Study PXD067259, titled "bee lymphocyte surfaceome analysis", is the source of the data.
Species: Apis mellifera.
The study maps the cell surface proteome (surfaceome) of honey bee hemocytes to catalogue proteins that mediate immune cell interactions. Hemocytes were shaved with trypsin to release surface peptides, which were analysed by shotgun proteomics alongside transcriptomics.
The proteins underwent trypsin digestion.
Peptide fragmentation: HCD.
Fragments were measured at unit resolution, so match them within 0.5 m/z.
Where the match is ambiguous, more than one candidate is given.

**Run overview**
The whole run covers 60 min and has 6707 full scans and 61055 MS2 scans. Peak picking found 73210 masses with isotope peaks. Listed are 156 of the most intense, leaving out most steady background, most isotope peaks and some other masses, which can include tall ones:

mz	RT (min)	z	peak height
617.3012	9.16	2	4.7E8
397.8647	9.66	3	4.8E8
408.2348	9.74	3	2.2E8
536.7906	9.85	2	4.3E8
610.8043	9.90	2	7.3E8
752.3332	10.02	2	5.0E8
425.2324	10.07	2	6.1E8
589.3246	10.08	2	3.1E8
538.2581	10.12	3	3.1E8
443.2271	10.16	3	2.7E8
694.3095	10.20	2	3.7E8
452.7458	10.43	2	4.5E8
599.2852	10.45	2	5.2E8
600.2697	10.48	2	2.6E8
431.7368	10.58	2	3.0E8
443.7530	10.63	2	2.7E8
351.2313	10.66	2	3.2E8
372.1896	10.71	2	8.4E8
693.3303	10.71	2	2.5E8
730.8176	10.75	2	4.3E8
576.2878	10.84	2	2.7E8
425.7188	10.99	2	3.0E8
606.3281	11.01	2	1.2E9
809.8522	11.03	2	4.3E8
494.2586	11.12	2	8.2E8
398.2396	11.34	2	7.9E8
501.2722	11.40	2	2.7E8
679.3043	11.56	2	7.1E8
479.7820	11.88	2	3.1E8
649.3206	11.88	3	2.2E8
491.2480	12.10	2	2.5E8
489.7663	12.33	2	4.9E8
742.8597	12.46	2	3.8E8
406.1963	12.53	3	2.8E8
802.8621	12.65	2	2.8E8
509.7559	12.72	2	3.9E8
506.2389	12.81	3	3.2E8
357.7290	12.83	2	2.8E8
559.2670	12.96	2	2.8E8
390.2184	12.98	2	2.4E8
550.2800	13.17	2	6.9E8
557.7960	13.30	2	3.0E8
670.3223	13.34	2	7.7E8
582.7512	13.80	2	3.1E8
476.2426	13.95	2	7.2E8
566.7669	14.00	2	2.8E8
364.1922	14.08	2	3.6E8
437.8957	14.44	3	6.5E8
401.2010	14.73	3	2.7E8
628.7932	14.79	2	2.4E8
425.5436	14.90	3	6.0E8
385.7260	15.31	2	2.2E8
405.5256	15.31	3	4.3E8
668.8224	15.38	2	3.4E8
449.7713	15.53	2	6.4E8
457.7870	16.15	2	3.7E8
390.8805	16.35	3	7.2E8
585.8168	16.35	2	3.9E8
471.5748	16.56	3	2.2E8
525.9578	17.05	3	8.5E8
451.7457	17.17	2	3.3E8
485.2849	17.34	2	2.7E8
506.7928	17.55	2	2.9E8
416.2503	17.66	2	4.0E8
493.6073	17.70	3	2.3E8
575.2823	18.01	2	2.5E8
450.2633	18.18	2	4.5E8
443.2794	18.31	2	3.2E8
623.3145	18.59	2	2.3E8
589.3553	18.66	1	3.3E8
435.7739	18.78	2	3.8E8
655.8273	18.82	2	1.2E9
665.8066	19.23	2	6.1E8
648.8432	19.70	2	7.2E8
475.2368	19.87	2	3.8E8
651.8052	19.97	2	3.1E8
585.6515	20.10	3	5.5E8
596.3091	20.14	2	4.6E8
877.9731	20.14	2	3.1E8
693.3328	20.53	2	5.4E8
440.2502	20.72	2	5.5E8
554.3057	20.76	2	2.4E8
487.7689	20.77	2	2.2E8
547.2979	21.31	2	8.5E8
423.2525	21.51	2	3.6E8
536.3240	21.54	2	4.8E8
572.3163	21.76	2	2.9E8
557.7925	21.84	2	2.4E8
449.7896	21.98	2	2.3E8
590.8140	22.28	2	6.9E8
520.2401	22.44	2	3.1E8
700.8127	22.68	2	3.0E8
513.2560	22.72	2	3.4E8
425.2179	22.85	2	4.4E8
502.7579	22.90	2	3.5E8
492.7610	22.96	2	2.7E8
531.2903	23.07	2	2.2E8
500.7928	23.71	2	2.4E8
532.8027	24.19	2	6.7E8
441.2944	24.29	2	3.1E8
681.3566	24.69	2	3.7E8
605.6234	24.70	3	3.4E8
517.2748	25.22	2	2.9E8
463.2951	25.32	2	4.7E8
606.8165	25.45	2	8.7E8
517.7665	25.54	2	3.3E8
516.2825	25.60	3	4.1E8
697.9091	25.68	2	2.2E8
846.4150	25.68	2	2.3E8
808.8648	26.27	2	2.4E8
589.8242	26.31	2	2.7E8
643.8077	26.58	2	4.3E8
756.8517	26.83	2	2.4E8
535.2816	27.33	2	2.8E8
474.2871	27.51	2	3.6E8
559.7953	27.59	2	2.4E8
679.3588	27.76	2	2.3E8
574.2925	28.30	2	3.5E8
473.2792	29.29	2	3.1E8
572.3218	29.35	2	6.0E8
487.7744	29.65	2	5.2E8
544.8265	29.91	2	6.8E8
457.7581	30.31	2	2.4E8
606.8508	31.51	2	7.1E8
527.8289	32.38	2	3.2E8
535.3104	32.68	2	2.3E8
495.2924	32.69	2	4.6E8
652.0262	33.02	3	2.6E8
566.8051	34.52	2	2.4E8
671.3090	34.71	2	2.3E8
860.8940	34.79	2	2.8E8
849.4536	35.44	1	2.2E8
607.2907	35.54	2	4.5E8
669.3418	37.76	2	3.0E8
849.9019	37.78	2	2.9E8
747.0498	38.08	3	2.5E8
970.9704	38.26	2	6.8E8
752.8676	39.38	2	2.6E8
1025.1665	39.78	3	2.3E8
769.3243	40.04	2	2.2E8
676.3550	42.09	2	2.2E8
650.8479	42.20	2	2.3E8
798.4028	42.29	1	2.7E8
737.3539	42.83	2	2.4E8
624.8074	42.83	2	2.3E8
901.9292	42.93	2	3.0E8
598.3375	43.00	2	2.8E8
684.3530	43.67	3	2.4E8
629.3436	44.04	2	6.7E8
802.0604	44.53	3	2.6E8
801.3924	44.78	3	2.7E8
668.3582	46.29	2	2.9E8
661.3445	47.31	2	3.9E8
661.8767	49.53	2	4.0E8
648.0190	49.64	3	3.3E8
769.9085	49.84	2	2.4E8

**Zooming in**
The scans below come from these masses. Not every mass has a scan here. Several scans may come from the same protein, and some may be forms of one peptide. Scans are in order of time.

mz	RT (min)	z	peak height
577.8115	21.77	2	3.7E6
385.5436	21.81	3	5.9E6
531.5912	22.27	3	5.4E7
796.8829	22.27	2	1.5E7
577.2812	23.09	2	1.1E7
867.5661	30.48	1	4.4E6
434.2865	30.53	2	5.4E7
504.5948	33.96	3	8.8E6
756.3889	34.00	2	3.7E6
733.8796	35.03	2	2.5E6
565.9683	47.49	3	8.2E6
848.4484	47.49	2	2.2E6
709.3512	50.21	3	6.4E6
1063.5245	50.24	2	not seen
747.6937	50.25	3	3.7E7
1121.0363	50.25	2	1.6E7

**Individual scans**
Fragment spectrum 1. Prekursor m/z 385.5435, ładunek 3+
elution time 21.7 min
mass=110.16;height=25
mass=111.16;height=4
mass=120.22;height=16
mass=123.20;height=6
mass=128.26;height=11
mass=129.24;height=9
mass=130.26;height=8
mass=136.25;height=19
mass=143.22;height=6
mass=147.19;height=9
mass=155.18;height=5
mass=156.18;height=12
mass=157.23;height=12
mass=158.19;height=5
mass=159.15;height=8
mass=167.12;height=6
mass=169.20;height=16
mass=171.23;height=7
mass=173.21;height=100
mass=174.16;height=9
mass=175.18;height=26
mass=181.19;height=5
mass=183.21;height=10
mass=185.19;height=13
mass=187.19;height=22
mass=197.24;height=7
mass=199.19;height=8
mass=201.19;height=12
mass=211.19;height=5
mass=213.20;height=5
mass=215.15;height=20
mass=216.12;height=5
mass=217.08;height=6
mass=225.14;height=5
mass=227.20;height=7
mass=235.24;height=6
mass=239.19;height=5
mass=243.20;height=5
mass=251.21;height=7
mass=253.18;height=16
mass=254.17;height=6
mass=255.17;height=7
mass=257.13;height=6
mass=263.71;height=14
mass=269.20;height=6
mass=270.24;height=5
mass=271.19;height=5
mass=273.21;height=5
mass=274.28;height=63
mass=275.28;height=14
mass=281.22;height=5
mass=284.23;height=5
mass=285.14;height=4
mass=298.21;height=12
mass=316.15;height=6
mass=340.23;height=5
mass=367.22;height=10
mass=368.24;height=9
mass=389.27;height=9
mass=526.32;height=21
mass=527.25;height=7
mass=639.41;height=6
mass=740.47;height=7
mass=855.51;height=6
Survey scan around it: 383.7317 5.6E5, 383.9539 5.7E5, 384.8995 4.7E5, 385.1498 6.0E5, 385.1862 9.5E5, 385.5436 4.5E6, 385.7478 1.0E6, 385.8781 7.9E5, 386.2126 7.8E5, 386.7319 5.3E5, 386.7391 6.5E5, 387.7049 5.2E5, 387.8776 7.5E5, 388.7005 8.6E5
Assigned peaks: 175.18 is y1+, 274.28 is y2+, 389.27 is y3+, 526.32 is y4+, 263.71 is y4++, 639.41 is y5+, 740.47 is y6+, 855.51 is y7+, 201.19 is b2+, 183.21 is b2-H2O+, 173.21 is a2+, 110.16 is imm(H), 527.25 is y4+ 13C
Interpretation: SIVDTIHDVR, 0.99

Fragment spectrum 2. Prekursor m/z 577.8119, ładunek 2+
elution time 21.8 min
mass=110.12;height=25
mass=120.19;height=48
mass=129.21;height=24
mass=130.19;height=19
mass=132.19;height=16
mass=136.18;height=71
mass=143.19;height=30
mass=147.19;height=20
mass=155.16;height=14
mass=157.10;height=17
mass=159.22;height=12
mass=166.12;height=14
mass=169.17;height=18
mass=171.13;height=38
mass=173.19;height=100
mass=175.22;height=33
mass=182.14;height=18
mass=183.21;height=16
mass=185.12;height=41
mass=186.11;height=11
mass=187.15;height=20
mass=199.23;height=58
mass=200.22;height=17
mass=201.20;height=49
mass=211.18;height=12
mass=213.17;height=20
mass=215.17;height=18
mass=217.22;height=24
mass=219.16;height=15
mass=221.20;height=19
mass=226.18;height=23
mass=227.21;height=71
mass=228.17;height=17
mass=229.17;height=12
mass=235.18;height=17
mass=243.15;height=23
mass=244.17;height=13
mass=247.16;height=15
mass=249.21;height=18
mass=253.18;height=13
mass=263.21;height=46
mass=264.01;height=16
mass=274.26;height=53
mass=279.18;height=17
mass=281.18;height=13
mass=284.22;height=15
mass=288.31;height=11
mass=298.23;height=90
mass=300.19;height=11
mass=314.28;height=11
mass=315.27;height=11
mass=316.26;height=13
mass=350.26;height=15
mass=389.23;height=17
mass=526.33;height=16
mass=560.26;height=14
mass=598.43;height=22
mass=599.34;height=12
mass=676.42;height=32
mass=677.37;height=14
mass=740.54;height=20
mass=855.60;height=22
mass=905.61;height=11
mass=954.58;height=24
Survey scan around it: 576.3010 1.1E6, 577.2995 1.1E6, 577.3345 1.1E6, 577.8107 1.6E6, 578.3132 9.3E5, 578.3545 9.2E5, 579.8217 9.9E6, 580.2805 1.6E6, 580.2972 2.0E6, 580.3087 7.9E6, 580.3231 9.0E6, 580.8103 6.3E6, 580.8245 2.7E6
Same neutral mass as scan 1, in a different charge state and at about the same time. Shared peaks include scan 1's b2+, y1+, y2+, y3+, y4+, y6+ and y7+.
Assigned peaks: 175.22 is y1+, 274.26 is y2+, 389.23 is y3+, 526.33 is y4+, 740.54 is y6+, 855.60 is y7+, 954.58 is y8+, 201.20 is b2+, 300.19 is b3+, 173.19 is a2+, 110.12 is imm(H)
Interpretation: SIVDTIHDVR, 0.99

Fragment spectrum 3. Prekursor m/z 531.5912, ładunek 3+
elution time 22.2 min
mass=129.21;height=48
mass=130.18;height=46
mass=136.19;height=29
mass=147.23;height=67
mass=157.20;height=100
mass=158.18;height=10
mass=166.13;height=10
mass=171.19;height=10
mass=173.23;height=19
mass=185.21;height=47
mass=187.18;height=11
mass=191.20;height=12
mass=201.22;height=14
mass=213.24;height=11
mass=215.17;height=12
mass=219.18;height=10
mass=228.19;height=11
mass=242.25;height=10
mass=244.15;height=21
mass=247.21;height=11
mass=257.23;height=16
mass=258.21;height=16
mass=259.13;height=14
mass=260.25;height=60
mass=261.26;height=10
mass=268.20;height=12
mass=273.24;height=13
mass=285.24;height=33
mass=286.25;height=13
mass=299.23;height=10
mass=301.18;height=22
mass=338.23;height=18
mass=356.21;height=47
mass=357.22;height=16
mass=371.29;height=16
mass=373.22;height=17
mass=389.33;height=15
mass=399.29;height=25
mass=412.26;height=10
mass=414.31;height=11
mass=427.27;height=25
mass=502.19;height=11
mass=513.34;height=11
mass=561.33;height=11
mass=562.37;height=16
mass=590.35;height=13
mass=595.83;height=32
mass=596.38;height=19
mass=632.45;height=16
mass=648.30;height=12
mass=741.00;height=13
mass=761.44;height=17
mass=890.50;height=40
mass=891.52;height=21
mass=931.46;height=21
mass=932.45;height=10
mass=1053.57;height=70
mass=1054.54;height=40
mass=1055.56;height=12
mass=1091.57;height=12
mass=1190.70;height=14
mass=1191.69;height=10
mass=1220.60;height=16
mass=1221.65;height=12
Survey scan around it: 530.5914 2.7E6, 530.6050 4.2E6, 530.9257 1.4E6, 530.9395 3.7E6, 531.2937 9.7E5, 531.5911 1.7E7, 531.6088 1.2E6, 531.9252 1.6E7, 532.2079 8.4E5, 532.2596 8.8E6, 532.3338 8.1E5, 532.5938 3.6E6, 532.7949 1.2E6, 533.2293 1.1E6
Assigned peaks: 147.23 is y1+, 260.25 is y2+, 389.33 is y3+, 632.45 is y5+, 761.44 is y6+, 890.50 is y7+, 1053.57 is y8+, 1190.70 is y9+, 595.83 is y9++, 185.21 is b2+, 129.21 is y1-H2O+, 242.25 is y2-H2O+, 371.29 is y3-H2O+, 157.20 is a2+, 228.19 is a3+, 136.19 is imm(Y), 891.52 is y7+ 13C, 1054.54 is y8+ 13C, 1191.69 is y9+ 13C
Interpretation: LAAFHYEENEEIK, 0.99

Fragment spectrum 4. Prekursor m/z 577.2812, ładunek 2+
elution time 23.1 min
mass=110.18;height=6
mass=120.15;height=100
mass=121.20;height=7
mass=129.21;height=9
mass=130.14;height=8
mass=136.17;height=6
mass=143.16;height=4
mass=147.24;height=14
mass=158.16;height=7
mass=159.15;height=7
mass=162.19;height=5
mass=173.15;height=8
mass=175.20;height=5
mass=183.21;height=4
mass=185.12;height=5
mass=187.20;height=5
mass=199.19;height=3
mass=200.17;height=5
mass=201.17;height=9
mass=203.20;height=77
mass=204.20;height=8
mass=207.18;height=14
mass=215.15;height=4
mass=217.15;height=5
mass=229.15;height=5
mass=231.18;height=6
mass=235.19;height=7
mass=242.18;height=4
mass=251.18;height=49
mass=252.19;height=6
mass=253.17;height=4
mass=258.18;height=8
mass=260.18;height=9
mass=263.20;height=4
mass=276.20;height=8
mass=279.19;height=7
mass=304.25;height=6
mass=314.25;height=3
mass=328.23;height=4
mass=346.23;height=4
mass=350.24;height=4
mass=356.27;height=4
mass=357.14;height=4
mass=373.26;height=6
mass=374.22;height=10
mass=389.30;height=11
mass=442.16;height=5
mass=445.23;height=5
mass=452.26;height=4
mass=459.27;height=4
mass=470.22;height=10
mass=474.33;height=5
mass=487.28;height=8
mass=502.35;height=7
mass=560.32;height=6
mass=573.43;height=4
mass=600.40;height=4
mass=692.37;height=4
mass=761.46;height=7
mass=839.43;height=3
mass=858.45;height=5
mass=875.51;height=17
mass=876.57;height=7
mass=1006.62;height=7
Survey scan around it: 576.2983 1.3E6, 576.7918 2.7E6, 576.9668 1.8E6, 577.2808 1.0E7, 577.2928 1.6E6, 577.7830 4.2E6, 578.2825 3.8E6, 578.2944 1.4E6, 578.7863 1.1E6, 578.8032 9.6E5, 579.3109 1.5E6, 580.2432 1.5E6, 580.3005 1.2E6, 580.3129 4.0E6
Assigned peaks: 147.24 is y1+, 276.20 is y2+, 389.30 is y3+, 502.35 is y4+, 761.46 is y7+, 875.51 is y8+, 1006.62 is y9+, 279.19 is b2+, 129.21 is y1-H2O+, 258.18 is y2-H2O+, 600.40 is y5-NH3+, 858.45 is y8-NH3+, 251.18 is a2+, 876.57 is y8+ 13C
Interpretation: FMNGSDLIEK, 0.99

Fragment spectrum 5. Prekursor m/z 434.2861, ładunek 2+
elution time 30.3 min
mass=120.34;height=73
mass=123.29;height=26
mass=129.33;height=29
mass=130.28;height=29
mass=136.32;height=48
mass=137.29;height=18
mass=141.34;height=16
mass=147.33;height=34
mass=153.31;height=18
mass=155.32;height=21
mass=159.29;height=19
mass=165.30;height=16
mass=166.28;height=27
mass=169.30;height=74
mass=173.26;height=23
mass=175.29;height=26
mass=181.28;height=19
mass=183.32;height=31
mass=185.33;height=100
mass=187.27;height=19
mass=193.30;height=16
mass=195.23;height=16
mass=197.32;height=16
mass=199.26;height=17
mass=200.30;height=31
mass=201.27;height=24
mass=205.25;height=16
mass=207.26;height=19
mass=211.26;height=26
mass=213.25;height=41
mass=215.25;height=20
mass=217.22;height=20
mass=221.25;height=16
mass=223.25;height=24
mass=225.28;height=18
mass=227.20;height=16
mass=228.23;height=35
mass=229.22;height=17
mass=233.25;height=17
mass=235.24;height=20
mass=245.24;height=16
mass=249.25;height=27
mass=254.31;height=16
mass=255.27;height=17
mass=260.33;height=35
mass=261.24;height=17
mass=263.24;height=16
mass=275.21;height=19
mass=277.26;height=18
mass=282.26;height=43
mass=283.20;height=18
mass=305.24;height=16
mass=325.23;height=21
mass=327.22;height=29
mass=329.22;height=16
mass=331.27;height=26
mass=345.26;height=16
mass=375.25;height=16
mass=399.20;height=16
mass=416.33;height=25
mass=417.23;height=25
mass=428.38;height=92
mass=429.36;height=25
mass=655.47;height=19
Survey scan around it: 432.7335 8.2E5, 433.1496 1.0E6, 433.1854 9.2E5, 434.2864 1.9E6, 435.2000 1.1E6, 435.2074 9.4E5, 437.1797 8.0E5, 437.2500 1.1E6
Assigned peaks: 147.33 is y1+, 260.33 is y2+, 331.27 is y3+, 428.38 is y4+, 655.47 is y6+, 213.25 is b2+, 327.22 is b3+, 195.23 is b2-H2O+, 185.33 is a2+, 429.36 is y4+ 13C
Interpretation: VLNLPAIK, 0.98

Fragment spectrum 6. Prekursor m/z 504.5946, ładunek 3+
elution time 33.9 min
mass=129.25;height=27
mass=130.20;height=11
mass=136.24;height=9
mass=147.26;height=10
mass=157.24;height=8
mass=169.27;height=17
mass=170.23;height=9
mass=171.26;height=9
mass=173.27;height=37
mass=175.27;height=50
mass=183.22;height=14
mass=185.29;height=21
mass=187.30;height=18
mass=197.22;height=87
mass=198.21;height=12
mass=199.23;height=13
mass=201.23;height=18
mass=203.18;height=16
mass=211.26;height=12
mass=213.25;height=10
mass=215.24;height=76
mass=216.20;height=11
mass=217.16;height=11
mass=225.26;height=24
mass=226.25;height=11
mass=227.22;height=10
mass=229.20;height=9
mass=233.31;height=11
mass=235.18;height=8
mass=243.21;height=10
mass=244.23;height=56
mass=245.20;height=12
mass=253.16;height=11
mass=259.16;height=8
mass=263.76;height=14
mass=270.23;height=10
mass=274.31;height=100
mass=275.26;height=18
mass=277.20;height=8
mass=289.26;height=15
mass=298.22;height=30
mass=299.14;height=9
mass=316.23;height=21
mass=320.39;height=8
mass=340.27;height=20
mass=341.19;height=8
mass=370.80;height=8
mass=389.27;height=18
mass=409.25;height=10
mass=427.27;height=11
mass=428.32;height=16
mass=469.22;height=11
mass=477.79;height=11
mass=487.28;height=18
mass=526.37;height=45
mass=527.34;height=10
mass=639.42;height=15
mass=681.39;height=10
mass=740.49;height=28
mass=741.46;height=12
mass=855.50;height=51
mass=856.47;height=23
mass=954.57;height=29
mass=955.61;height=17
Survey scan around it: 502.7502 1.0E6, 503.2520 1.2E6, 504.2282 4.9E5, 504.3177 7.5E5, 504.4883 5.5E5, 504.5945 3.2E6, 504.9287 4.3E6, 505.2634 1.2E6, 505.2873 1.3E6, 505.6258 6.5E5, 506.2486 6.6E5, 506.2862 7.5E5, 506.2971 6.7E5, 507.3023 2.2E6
Against scan 2, this peptide measures about 357.15 Da heavier. Shared peaks include that scan's y1+, y2+, y3+, y4+, y6+, y7+ and y8+.
Assigned peaks: 175.27 is y1+, 274.31 is y2+, 389.27 is y3+, 526.37 is y4+, 263.76 is y4++, 639.42 is y5+, 740.49 is y6+, 370.80 is y6++, 855.50 is y7+, 954.57 is y8+, 477.79 is y8++, 243.21 is b2+, 157.24 is y1-H2O+, 340.27 is b3-H2O+, 427.27 is b4-H2O+, 215.24 is a2+, 320.39 is y5++ or b6-H2O++, 428.32 is y7++ or b8-H2O++, 527.34 is y4+ 13C, 741.46 is y6+ 13C, 856.47 is y7+ 13C, 955.61 is y8+ 13C
Interpretation: EIDSIVDTIHDVR, 0.99

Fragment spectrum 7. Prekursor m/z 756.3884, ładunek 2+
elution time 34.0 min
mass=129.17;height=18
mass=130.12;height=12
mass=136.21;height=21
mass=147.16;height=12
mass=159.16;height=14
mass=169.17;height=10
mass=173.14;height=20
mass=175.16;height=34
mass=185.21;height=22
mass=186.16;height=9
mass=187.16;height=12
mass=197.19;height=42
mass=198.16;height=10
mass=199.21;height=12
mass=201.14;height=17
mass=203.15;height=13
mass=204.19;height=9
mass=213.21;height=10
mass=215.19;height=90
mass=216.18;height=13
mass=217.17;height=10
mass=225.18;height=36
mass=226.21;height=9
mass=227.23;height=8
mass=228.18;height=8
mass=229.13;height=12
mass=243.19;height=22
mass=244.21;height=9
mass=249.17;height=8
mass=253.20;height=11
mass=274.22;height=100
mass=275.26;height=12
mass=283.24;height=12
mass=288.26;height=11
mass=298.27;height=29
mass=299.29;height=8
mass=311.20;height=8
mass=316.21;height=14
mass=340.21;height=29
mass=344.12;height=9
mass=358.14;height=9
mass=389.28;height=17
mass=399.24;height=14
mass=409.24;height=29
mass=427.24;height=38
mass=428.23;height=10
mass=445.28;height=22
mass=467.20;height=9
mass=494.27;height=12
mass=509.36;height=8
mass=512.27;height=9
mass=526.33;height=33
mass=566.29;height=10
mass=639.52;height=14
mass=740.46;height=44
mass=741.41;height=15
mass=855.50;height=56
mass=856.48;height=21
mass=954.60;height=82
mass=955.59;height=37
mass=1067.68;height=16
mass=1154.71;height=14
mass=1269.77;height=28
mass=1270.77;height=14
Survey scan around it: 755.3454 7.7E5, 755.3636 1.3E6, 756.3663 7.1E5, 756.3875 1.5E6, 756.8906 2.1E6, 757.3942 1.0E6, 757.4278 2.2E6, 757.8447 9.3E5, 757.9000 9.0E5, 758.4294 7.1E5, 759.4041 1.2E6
The same neutral mass as scan 6, at another charge and at about the same time. Recurring here: that scan's b2+, y1+, y2+, y3+, y4+, y6+, y7+ and y8+.
Assigned peaks: 175.16 is y1+, 274.22 is y2+, 389.28 is y3+, 526.33 is y4+, 740.46 is y6+, 855.50 is y7+, 954.60 is y8+, 1067.68 is y9+, 1154.71 is y10+, 1269.77 is y11+, 243.19 is b2+, 358.14 is b3+, 445.28 is b4+, 225.18 is b2-H2O+, 340.21 is b3-H2O+, 427.24 is b4-H2O+, 215.19 is a2+, 639.52 is y5+ or b6-H2O+, 428.23 is b4-H2O+ 13C, 741.41 is y6+ 13C, 856.48 is y7+ 13C, 955.59 is y8+ 13C, 1270.77 is y11+ 13C
Interpretation: EIDSIVDTIHDVR, 0.99

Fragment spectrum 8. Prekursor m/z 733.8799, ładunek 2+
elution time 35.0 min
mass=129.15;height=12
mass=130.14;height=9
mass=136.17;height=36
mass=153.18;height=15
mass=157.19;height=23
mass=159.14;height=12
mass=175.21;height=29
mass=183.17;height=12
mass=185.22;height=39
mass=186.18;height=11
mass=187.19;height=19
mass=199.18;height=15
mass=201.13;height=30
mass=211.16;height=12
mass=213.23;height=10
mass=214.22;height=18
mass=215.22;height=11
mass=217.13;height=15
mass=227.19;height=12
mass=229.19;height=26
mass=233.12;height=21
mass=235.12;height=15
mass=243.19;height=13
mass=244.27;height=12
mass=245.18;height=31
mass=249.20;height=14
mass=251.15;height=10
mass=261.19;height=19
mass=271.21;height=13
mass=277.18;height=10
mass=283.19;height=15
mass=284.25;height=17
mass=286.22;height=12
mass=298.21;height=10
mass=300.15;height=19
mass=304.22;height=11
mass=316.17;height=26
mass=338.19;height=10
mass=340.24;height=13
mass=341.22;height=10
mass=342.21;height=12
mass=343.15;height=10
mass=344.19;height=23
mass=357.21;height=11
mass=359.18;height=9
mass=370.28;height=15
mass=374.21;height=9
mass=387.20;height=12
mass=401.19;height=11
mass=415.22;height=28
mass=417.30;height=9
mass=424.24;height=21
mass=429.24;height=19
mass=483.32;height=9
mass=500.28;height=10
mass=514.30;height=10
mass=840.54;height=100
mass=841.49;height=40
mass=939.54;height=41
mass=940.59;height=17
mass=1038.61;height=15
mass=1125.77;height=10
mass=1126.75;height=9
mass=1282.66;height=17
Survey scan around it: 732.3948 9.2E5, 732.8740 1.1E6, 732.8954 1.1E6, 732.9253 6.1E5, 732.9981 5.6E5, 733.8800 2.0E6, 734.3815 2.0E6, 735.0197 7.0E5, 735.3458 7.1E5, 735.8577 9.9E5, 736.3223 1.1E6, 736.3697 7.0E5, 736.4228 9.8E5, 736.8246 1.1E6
Assigned peaks: 175.21 is y1+, 304.22 is y2+, 417.30 is y3+, 840.54 is y6+, 939.54 is y7+, 1038.61 is y8+, 1282.66 is y10+, 185.22 is b2+, 300.15 is b3+, 429.24 is b4+, 286.22 is y2-H2O+, 401.19 is a4+, 500.28 is a5+, 157.19 is a2+ or y1-H2O+, 136.17 is imm(Y), 841.49 is y6+ 13C, 940.59 is y7+ 13C
Interpretation: IADEVVPYYLER, 0.99

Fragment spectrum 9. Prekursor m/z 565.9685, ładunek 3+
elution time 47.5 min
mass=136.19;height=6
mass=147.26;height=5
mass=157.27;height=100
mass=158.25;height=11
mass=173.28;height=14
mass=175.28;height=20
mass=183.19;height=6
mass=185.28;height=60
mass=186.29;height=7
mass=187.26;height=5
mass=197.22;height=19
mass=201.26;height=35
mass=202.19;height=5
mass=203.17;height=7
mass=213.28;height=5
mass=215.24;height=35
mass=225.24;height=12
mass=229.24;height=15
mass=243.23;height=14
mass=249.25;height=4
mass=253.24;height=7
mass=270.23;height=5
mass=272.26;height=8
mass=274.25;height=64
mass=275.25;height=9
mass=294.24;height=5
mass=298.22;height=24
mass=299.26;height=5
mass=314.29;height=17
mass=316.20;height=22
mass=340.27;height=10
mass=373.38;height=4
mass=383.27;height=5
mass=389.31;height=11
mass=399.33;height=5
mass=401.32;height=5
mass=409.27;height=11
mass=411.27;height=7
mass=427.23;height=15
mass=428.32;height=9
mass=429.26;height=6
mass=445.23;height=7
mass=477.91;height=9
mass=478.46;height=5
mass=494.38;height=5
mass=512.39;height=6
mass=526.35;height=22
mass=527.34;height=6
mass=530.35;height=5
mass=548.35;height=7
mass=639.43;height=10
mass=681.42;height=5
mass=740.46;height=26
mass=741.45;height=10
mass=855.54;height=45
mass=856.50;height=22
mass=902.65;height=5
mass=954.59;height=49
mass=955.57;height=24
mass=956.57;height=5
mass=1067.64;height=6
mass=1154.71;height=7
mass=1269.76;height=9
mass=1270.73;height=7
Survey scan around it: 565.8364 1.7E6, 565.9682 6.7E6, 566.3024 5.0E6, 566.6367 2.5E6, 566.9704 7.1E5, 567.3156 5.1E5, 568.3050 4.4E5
Relative to scan 7, the neutral mass is about 184.12 Da heavier. Shared peaks include scan 7's y3+, y4+, y6+, y7+, y8+, y9+, y10+ and y11+. Shifted by that mass: that scan's b2+ to 427.23 (b4+ here).
Assigned peaks: 175.28 is y1+, 274.25 is y2+, 389.31 is y3+, 526.35 is y4+, 639.43 is y5+, 740.46 is y6+, 855.54 is y7+, 954.59 is y8+, 477.91 is y8++, 1067.64 is y9+, 1154.71 is y10+, 1269.76 is y11+, 185.28 is b2+, 314.29 is b3+, 427.23 is b4+, 409.27 is b4-H2O+, 157.27 is a2+, 399.33 is a4+, 527.34 is y4+ 13C, 741.45 is y6+ 13C, 856.50 is y7+ 13C, 955.57 is y8+ 13C, 1270.73 is y11+ 13C
Interpretation: ALEIDSIVDTIHDVR, 0.99

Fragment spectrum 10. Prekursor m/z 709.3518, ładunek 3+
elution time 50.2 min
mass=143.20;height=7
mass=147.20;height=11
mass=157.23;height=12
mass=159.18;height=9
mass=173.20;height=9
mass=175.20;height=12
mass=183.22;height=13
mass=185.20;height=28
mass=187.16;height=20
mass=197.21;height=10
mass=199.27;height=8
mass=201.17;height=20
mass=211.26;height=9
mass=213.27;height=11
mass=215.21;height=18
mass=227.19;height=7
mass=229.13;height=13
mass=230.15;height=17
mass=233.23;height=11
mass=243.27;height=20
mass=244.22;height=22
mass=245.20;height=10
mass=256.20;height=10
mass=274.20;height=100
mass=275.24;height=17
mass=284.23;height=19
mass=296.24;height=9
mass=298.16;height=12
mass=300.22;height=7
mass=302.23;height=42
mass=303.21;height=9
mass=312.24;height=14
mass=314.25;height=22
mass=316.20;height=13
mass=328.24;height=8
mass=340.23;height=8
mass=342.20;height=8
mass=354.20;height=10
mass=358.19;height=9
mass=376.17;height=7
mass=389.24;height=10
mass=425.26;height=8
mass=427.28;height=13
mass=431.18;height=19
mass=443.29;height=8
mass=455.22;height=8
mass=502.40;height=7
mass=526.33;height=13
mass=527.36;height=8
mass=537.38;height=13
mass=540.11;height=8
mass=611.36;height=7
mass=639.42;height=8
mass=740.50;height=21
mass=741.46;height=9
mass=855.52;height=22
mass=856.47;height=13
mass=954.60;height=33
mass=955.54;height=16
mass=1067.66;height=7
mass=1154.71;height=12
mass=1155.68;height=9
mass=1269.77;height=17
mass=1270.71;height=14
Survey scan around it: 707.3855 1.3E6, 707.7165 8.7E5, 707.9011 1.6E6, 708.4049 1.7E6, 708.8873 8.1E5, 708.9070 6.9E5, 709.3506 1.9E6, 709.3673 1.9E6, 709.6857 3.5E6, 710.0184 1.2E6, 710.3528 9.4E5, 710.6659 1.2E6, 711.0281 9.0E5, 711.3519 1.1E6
Relative to scan 9, the neutral mass is about 430.15 Da heavier. Recurring here: that scan's y4+, y5+, y6+, y7+, y8+, y9+, y10+ and y11+.
Assigned peaks: 175.20 is y1+, 389.24 is y3+, 526.33 is y4+, 639.42 is y5+, 740.50 is y6+, 855.52 is y7+, 954.60 is y8+, 1067.66 is y9+, 1154.71 is y10+, 1269.77 is y11+, 302.23 is b2+, 431.18 is b3+, 502.40 is b4+, 157.23 is y1-H2O+, 284.23 is b2-H2O+, 274.20 is y2+ or a2+, 159.18 is imm(W), 741.46 is y6+ 13C, 856.47 is y7+ 13C, 955.54 is y8+ 13C, 1155.68 is y10+ 13C, 1270.71 is y11+ 13C
Interpretation: DWEALEIDSIVDTIHDVR, 0.99

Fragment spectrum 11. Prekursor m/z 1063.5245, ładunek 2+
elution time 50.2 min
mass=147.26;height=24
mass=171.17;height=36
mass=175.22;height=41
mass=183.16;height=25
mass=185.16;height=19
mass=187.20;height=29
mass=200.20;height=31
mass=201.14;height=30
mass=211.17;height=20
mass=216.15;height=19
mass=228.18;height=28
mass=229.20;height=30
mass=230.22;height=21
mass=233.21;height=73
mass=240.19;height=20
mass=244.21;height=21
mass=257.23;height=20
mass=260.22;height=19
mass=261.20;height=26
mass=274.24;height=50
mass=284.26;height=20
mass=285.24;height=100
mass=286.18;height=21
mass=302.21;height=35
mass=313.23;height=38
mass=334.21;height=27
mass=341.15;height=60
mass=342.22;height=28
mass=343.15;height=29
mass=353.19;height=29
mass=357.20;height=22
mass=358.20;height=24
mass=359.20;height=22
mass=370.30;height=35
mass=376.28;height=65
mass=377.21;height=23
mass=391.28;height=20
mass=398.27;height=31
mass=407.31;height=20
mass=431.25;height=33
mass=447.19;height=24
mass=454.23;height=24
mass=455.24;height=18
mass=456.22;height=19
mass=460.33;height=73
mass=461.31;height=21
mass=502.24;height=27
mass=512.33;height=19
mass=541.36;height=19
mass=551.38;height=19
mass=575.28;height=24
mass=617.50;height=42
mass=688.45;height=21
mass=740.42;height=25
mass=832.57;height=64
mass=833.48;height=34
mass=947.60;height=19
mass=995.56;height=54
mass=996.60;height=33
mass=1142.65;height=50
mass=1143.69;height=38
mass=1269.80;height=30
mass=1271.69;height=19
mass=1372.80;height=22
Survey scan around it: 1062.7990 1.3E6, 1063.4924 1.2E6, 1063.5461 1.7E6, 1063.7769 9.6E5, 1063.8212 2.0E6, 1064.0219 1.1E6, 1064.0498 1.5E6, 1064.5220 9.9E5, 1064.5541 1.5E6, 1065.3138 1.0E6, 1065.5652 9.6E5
Same neutral mass as scan 10, in a different charge state and at about the same time. Shared peaks include scan 10's b2+, b3+, b4+, y1+, y6+ and y11+.
Assigned peaks: 175.22 is y1+, 740.42 is y6+, 1269.80 is y11+, 302.21 is b2+, 431.25 is b3+, 502.24 is b4+, 1271.69 is b11+, 257.23 is y2-NH3+, 284.26 is b2-H2O+, 274.24 is y2+ or a2+
Interpretation: DWEALEIDSIVDTIHDVR, 0.65

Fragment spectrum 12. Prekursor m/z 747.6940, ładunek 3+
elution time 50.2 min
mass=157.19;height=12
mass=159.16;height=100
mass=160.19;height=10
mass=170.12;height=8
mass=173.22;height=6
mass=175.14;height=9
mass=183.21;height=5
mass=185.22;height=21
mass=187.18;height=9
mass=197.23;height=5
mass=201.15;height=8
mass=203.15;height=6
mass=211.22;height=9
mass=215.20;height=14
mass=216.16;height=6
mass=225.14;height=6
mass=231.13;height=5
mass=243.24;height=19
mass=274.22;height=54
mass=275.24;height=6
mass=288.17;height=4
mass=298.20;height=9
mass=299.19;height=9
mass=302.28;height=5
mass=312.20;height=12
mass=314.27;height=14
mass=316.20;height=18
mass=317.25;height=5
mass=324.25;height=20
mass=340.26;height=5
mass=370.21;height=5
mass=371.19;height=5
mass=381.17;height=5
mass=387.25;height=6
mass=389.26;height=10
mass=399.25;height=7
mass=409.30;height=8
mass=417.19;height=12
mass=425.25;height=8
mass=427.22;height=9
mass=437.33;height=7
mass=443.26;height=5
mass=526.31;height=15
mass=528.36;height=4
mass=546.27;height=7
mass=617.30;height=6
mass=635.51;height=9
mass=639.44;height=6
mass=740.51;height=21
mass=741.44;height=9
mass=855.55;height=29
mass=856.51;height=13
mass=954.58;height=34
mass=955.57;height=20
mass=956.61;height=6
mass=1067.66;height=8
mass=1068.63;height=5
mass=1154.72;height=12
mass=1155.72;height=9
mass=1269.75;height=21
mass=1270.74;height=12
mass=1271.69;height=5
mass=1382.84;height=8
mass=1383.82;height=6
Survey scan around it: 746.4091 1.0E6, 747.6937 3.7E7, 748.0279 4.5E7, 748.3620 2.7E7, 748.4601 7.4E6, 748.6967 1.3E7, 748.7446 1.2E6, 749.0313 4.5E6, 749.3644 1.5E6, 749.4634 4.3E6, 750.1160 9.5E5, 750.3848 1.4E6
Compared with scan 10, this peptide measures about 115.03 Da heavier. The two peak together, so the shorter may have broken off the longer in the ion source. Shared peaks include that scan's y4+, y5+, y6+, y7+, y8+, y9+, y10+ and y11+. Moved by the same mass: that scan's b2+ to 417.19 (b3+ here), b3+ to 546.27 (b4+ here), b4+ to 617.30 (b5+ here).
Assigned peaks: 175.14 is y1+, 274.22 is y2+, 389.26 is y3+, 526.31 is y4+, 639.44 is y5+, 740.51 is y6+, 855.55 is y7+, 954.58 is y8+, 1067.66 is y9+, 1154.72 is y10+, 1269.75 is y11+, 1382.84 is y12+, 231.13 is b2+, 417.19 is b3+, 546.27 is b4+, 617.30 is b5+, 157.19 is y1-H2O+, 399.25 is b3-H2O+, 203.15 is a2+, 635.51 is y11++ or b11-H2O++, 159.16 is imm(W), 741.44 is y6+ 13C, 856.51 is y7+ 13C, 955.57 is y8+ 13C, 1068.63 is y9+ 13C, 1155.72 is y10+ 13C, 1270.74 is y11+ 13C, 1383.82 is y12+ 13C
Interpretation: DDWEALEIDSIVDTIHDVR, 0.99

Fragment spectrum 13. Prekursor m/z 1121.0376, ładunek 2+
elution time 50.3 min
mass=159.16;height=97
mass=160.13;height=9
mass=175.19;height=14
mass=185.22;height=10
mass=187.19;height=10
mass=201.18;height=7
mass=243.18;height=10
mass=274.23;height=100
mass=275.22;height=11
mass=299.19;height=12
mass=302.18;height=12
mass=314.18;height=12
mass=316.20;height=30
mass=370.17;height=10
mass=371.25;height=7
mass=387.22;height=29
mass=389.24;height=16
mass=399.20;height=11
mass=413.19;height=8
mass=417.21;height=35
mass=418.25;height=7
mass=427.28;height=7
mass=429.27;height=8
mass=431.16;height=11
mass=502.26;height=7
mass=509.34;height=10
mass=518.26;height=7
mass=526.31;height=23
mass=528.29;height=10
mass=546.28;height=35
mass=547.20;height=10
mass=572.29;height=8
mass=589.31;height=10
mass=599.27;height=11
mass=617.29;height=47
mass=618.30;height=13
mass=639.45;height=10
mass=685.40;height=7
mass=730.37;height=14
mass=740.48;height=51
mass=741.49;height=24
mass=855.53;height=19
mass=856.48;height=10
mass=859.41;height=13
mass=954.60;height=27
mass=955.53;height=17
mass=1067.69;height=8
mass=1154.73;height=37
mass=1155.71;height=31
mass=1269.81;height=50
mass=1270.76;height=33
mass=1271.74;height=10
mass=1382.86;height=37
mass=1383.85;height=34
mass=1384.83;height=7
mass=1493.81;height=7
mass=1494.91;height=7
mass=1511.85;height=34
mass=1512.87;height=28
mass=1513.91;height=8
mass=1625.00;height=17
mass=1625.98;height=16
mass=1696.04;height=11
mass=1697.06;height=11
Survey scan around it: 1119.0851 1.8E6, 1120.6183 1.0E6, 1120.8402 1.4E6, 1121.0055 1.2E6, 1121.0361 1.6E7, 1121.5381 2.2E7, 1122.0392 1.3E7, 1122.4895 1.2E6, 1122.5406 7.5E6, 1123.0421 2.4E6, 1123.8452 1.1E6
Same neutral mass as scan 12, at another charge and at about the same time. Recurring here: that scan's y5+, y6+, y7+, y8+, y9+, y10+, y11+ and y12+.
Assigned peaks: 175.19 is y1+, 274.23 is y2+, 526.31 is y4+, 639.45 is y5+, 740.48 is y6+, 855.53 is y7+, 954.60 is y8+, 1067.69 is y9+, 1154.73 is y10+, 1269.81 is y11+, 1382.86 is y12+, 1511.85 is y13+, 1625.00 is y14+, 1696.04 is y15+, 417.21 is b3+, 546.28 is b4+, 617.29 is b5+, 730.37 is b6+, 859.41 is b7+, 509.34 is y4-NH3+, 1493.81 is y13-H2O+, 1494.91 is y13-NH3+, 399.20 is b3-H2O+, 528.29 is b4-H2O+, 599.27 is b5-H2O+, 518.26 is a4+, 589.31 is a5+, 389.24 is a3+ or y3+, 159.16 is imm(W), 418.25 is b3+ 13C, 547.20 is b4+ 13C, 618.30 is b5+ 13C, 741.49 is y6+ 13C, 856.48 is y7+ 13C, 955.53 is y8+ 13C, 1155.71 is y10+ 13C, 1270.76 is y11+ 13C, 1383.85 is y12+ 13C, 1512.87 is y13+ 13C, 1625.98 is y14+ 13C, 1697.06 is y15+ 13C
Interpretation: DDWEALEIDSIVDTIHDVR, 0.99

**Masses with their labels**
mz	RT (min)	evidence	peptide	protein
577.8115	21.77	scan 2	SIVDTIHDVR	glutathione transferase (A0A7M7L0F8)
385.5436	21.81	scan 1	SIVDTIHDVR	glutathione transferase (A0A7M7L0F8)
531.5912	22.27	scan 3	LAAFHYEENEEIK	glutathione transferase (A0A7M7L0F8)
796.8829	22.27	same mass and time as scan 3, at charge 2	LAAFHYEENEEIK	glutathione transferase (A0A7M7L0F8)
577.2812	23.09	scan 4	FMNGSDLIEK	glutathione transferase (A0A7M7L0F8)
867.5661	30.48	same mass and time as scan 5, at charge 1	VLNLPAIK	glutathione transferase (A0A7M7L0F8)
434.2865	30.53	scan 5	VLNLPAIK	glutathione transferase (A0A7M7L0F8)
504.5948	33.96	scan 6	EIDSIVDTIHDVR	glutathione transferase (A0A7M7L0F8)
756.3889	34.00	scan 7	EIDSIVDTIHDVR	glutathione transferase (A0A7M7L0F8)
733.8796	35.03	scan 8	IADEVVPYYLER	glutathione transferase (A0A7M7L0F8)
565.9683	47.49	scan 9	ALEIDSIVDTIHDVR	glutathione transferase (A0A7M7L0F8)
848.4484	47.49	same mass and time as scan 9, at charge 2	ALEIDSIVDTIHDVR	glutathione transferase (A0A7M7L0F8)
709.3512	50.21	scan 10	DWEALEIDSIVDTIHDVR	glutathione transferase (A0A7M7L0F8)
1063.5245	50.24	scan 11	DWEALEIDSIVDTIHDVR (uncertain)	glutathione transferase (A0A7M7L0F8), if the peptide is right
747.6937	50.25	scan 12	DDWEALEIDSIVDTIHDVR	glutathione transferase (A0A7M7L0F8)
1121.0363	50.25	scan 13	DDWEALEIDSIVDTIHDVR	glutathione transferase (A0A7M7L0F8)

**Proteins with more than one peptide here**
- Scans 1, 2, 3, 4, 5, 6, 7, 8, 9, 10, 12 and 13: 9 peptides of glutathione transferase (LOC552283, A0A7M7L0F8). These scans cover residues 309-327, 330-342, 348-359, 392-401 and 412-419 of its 430 residues. Scan 11 may belong here too.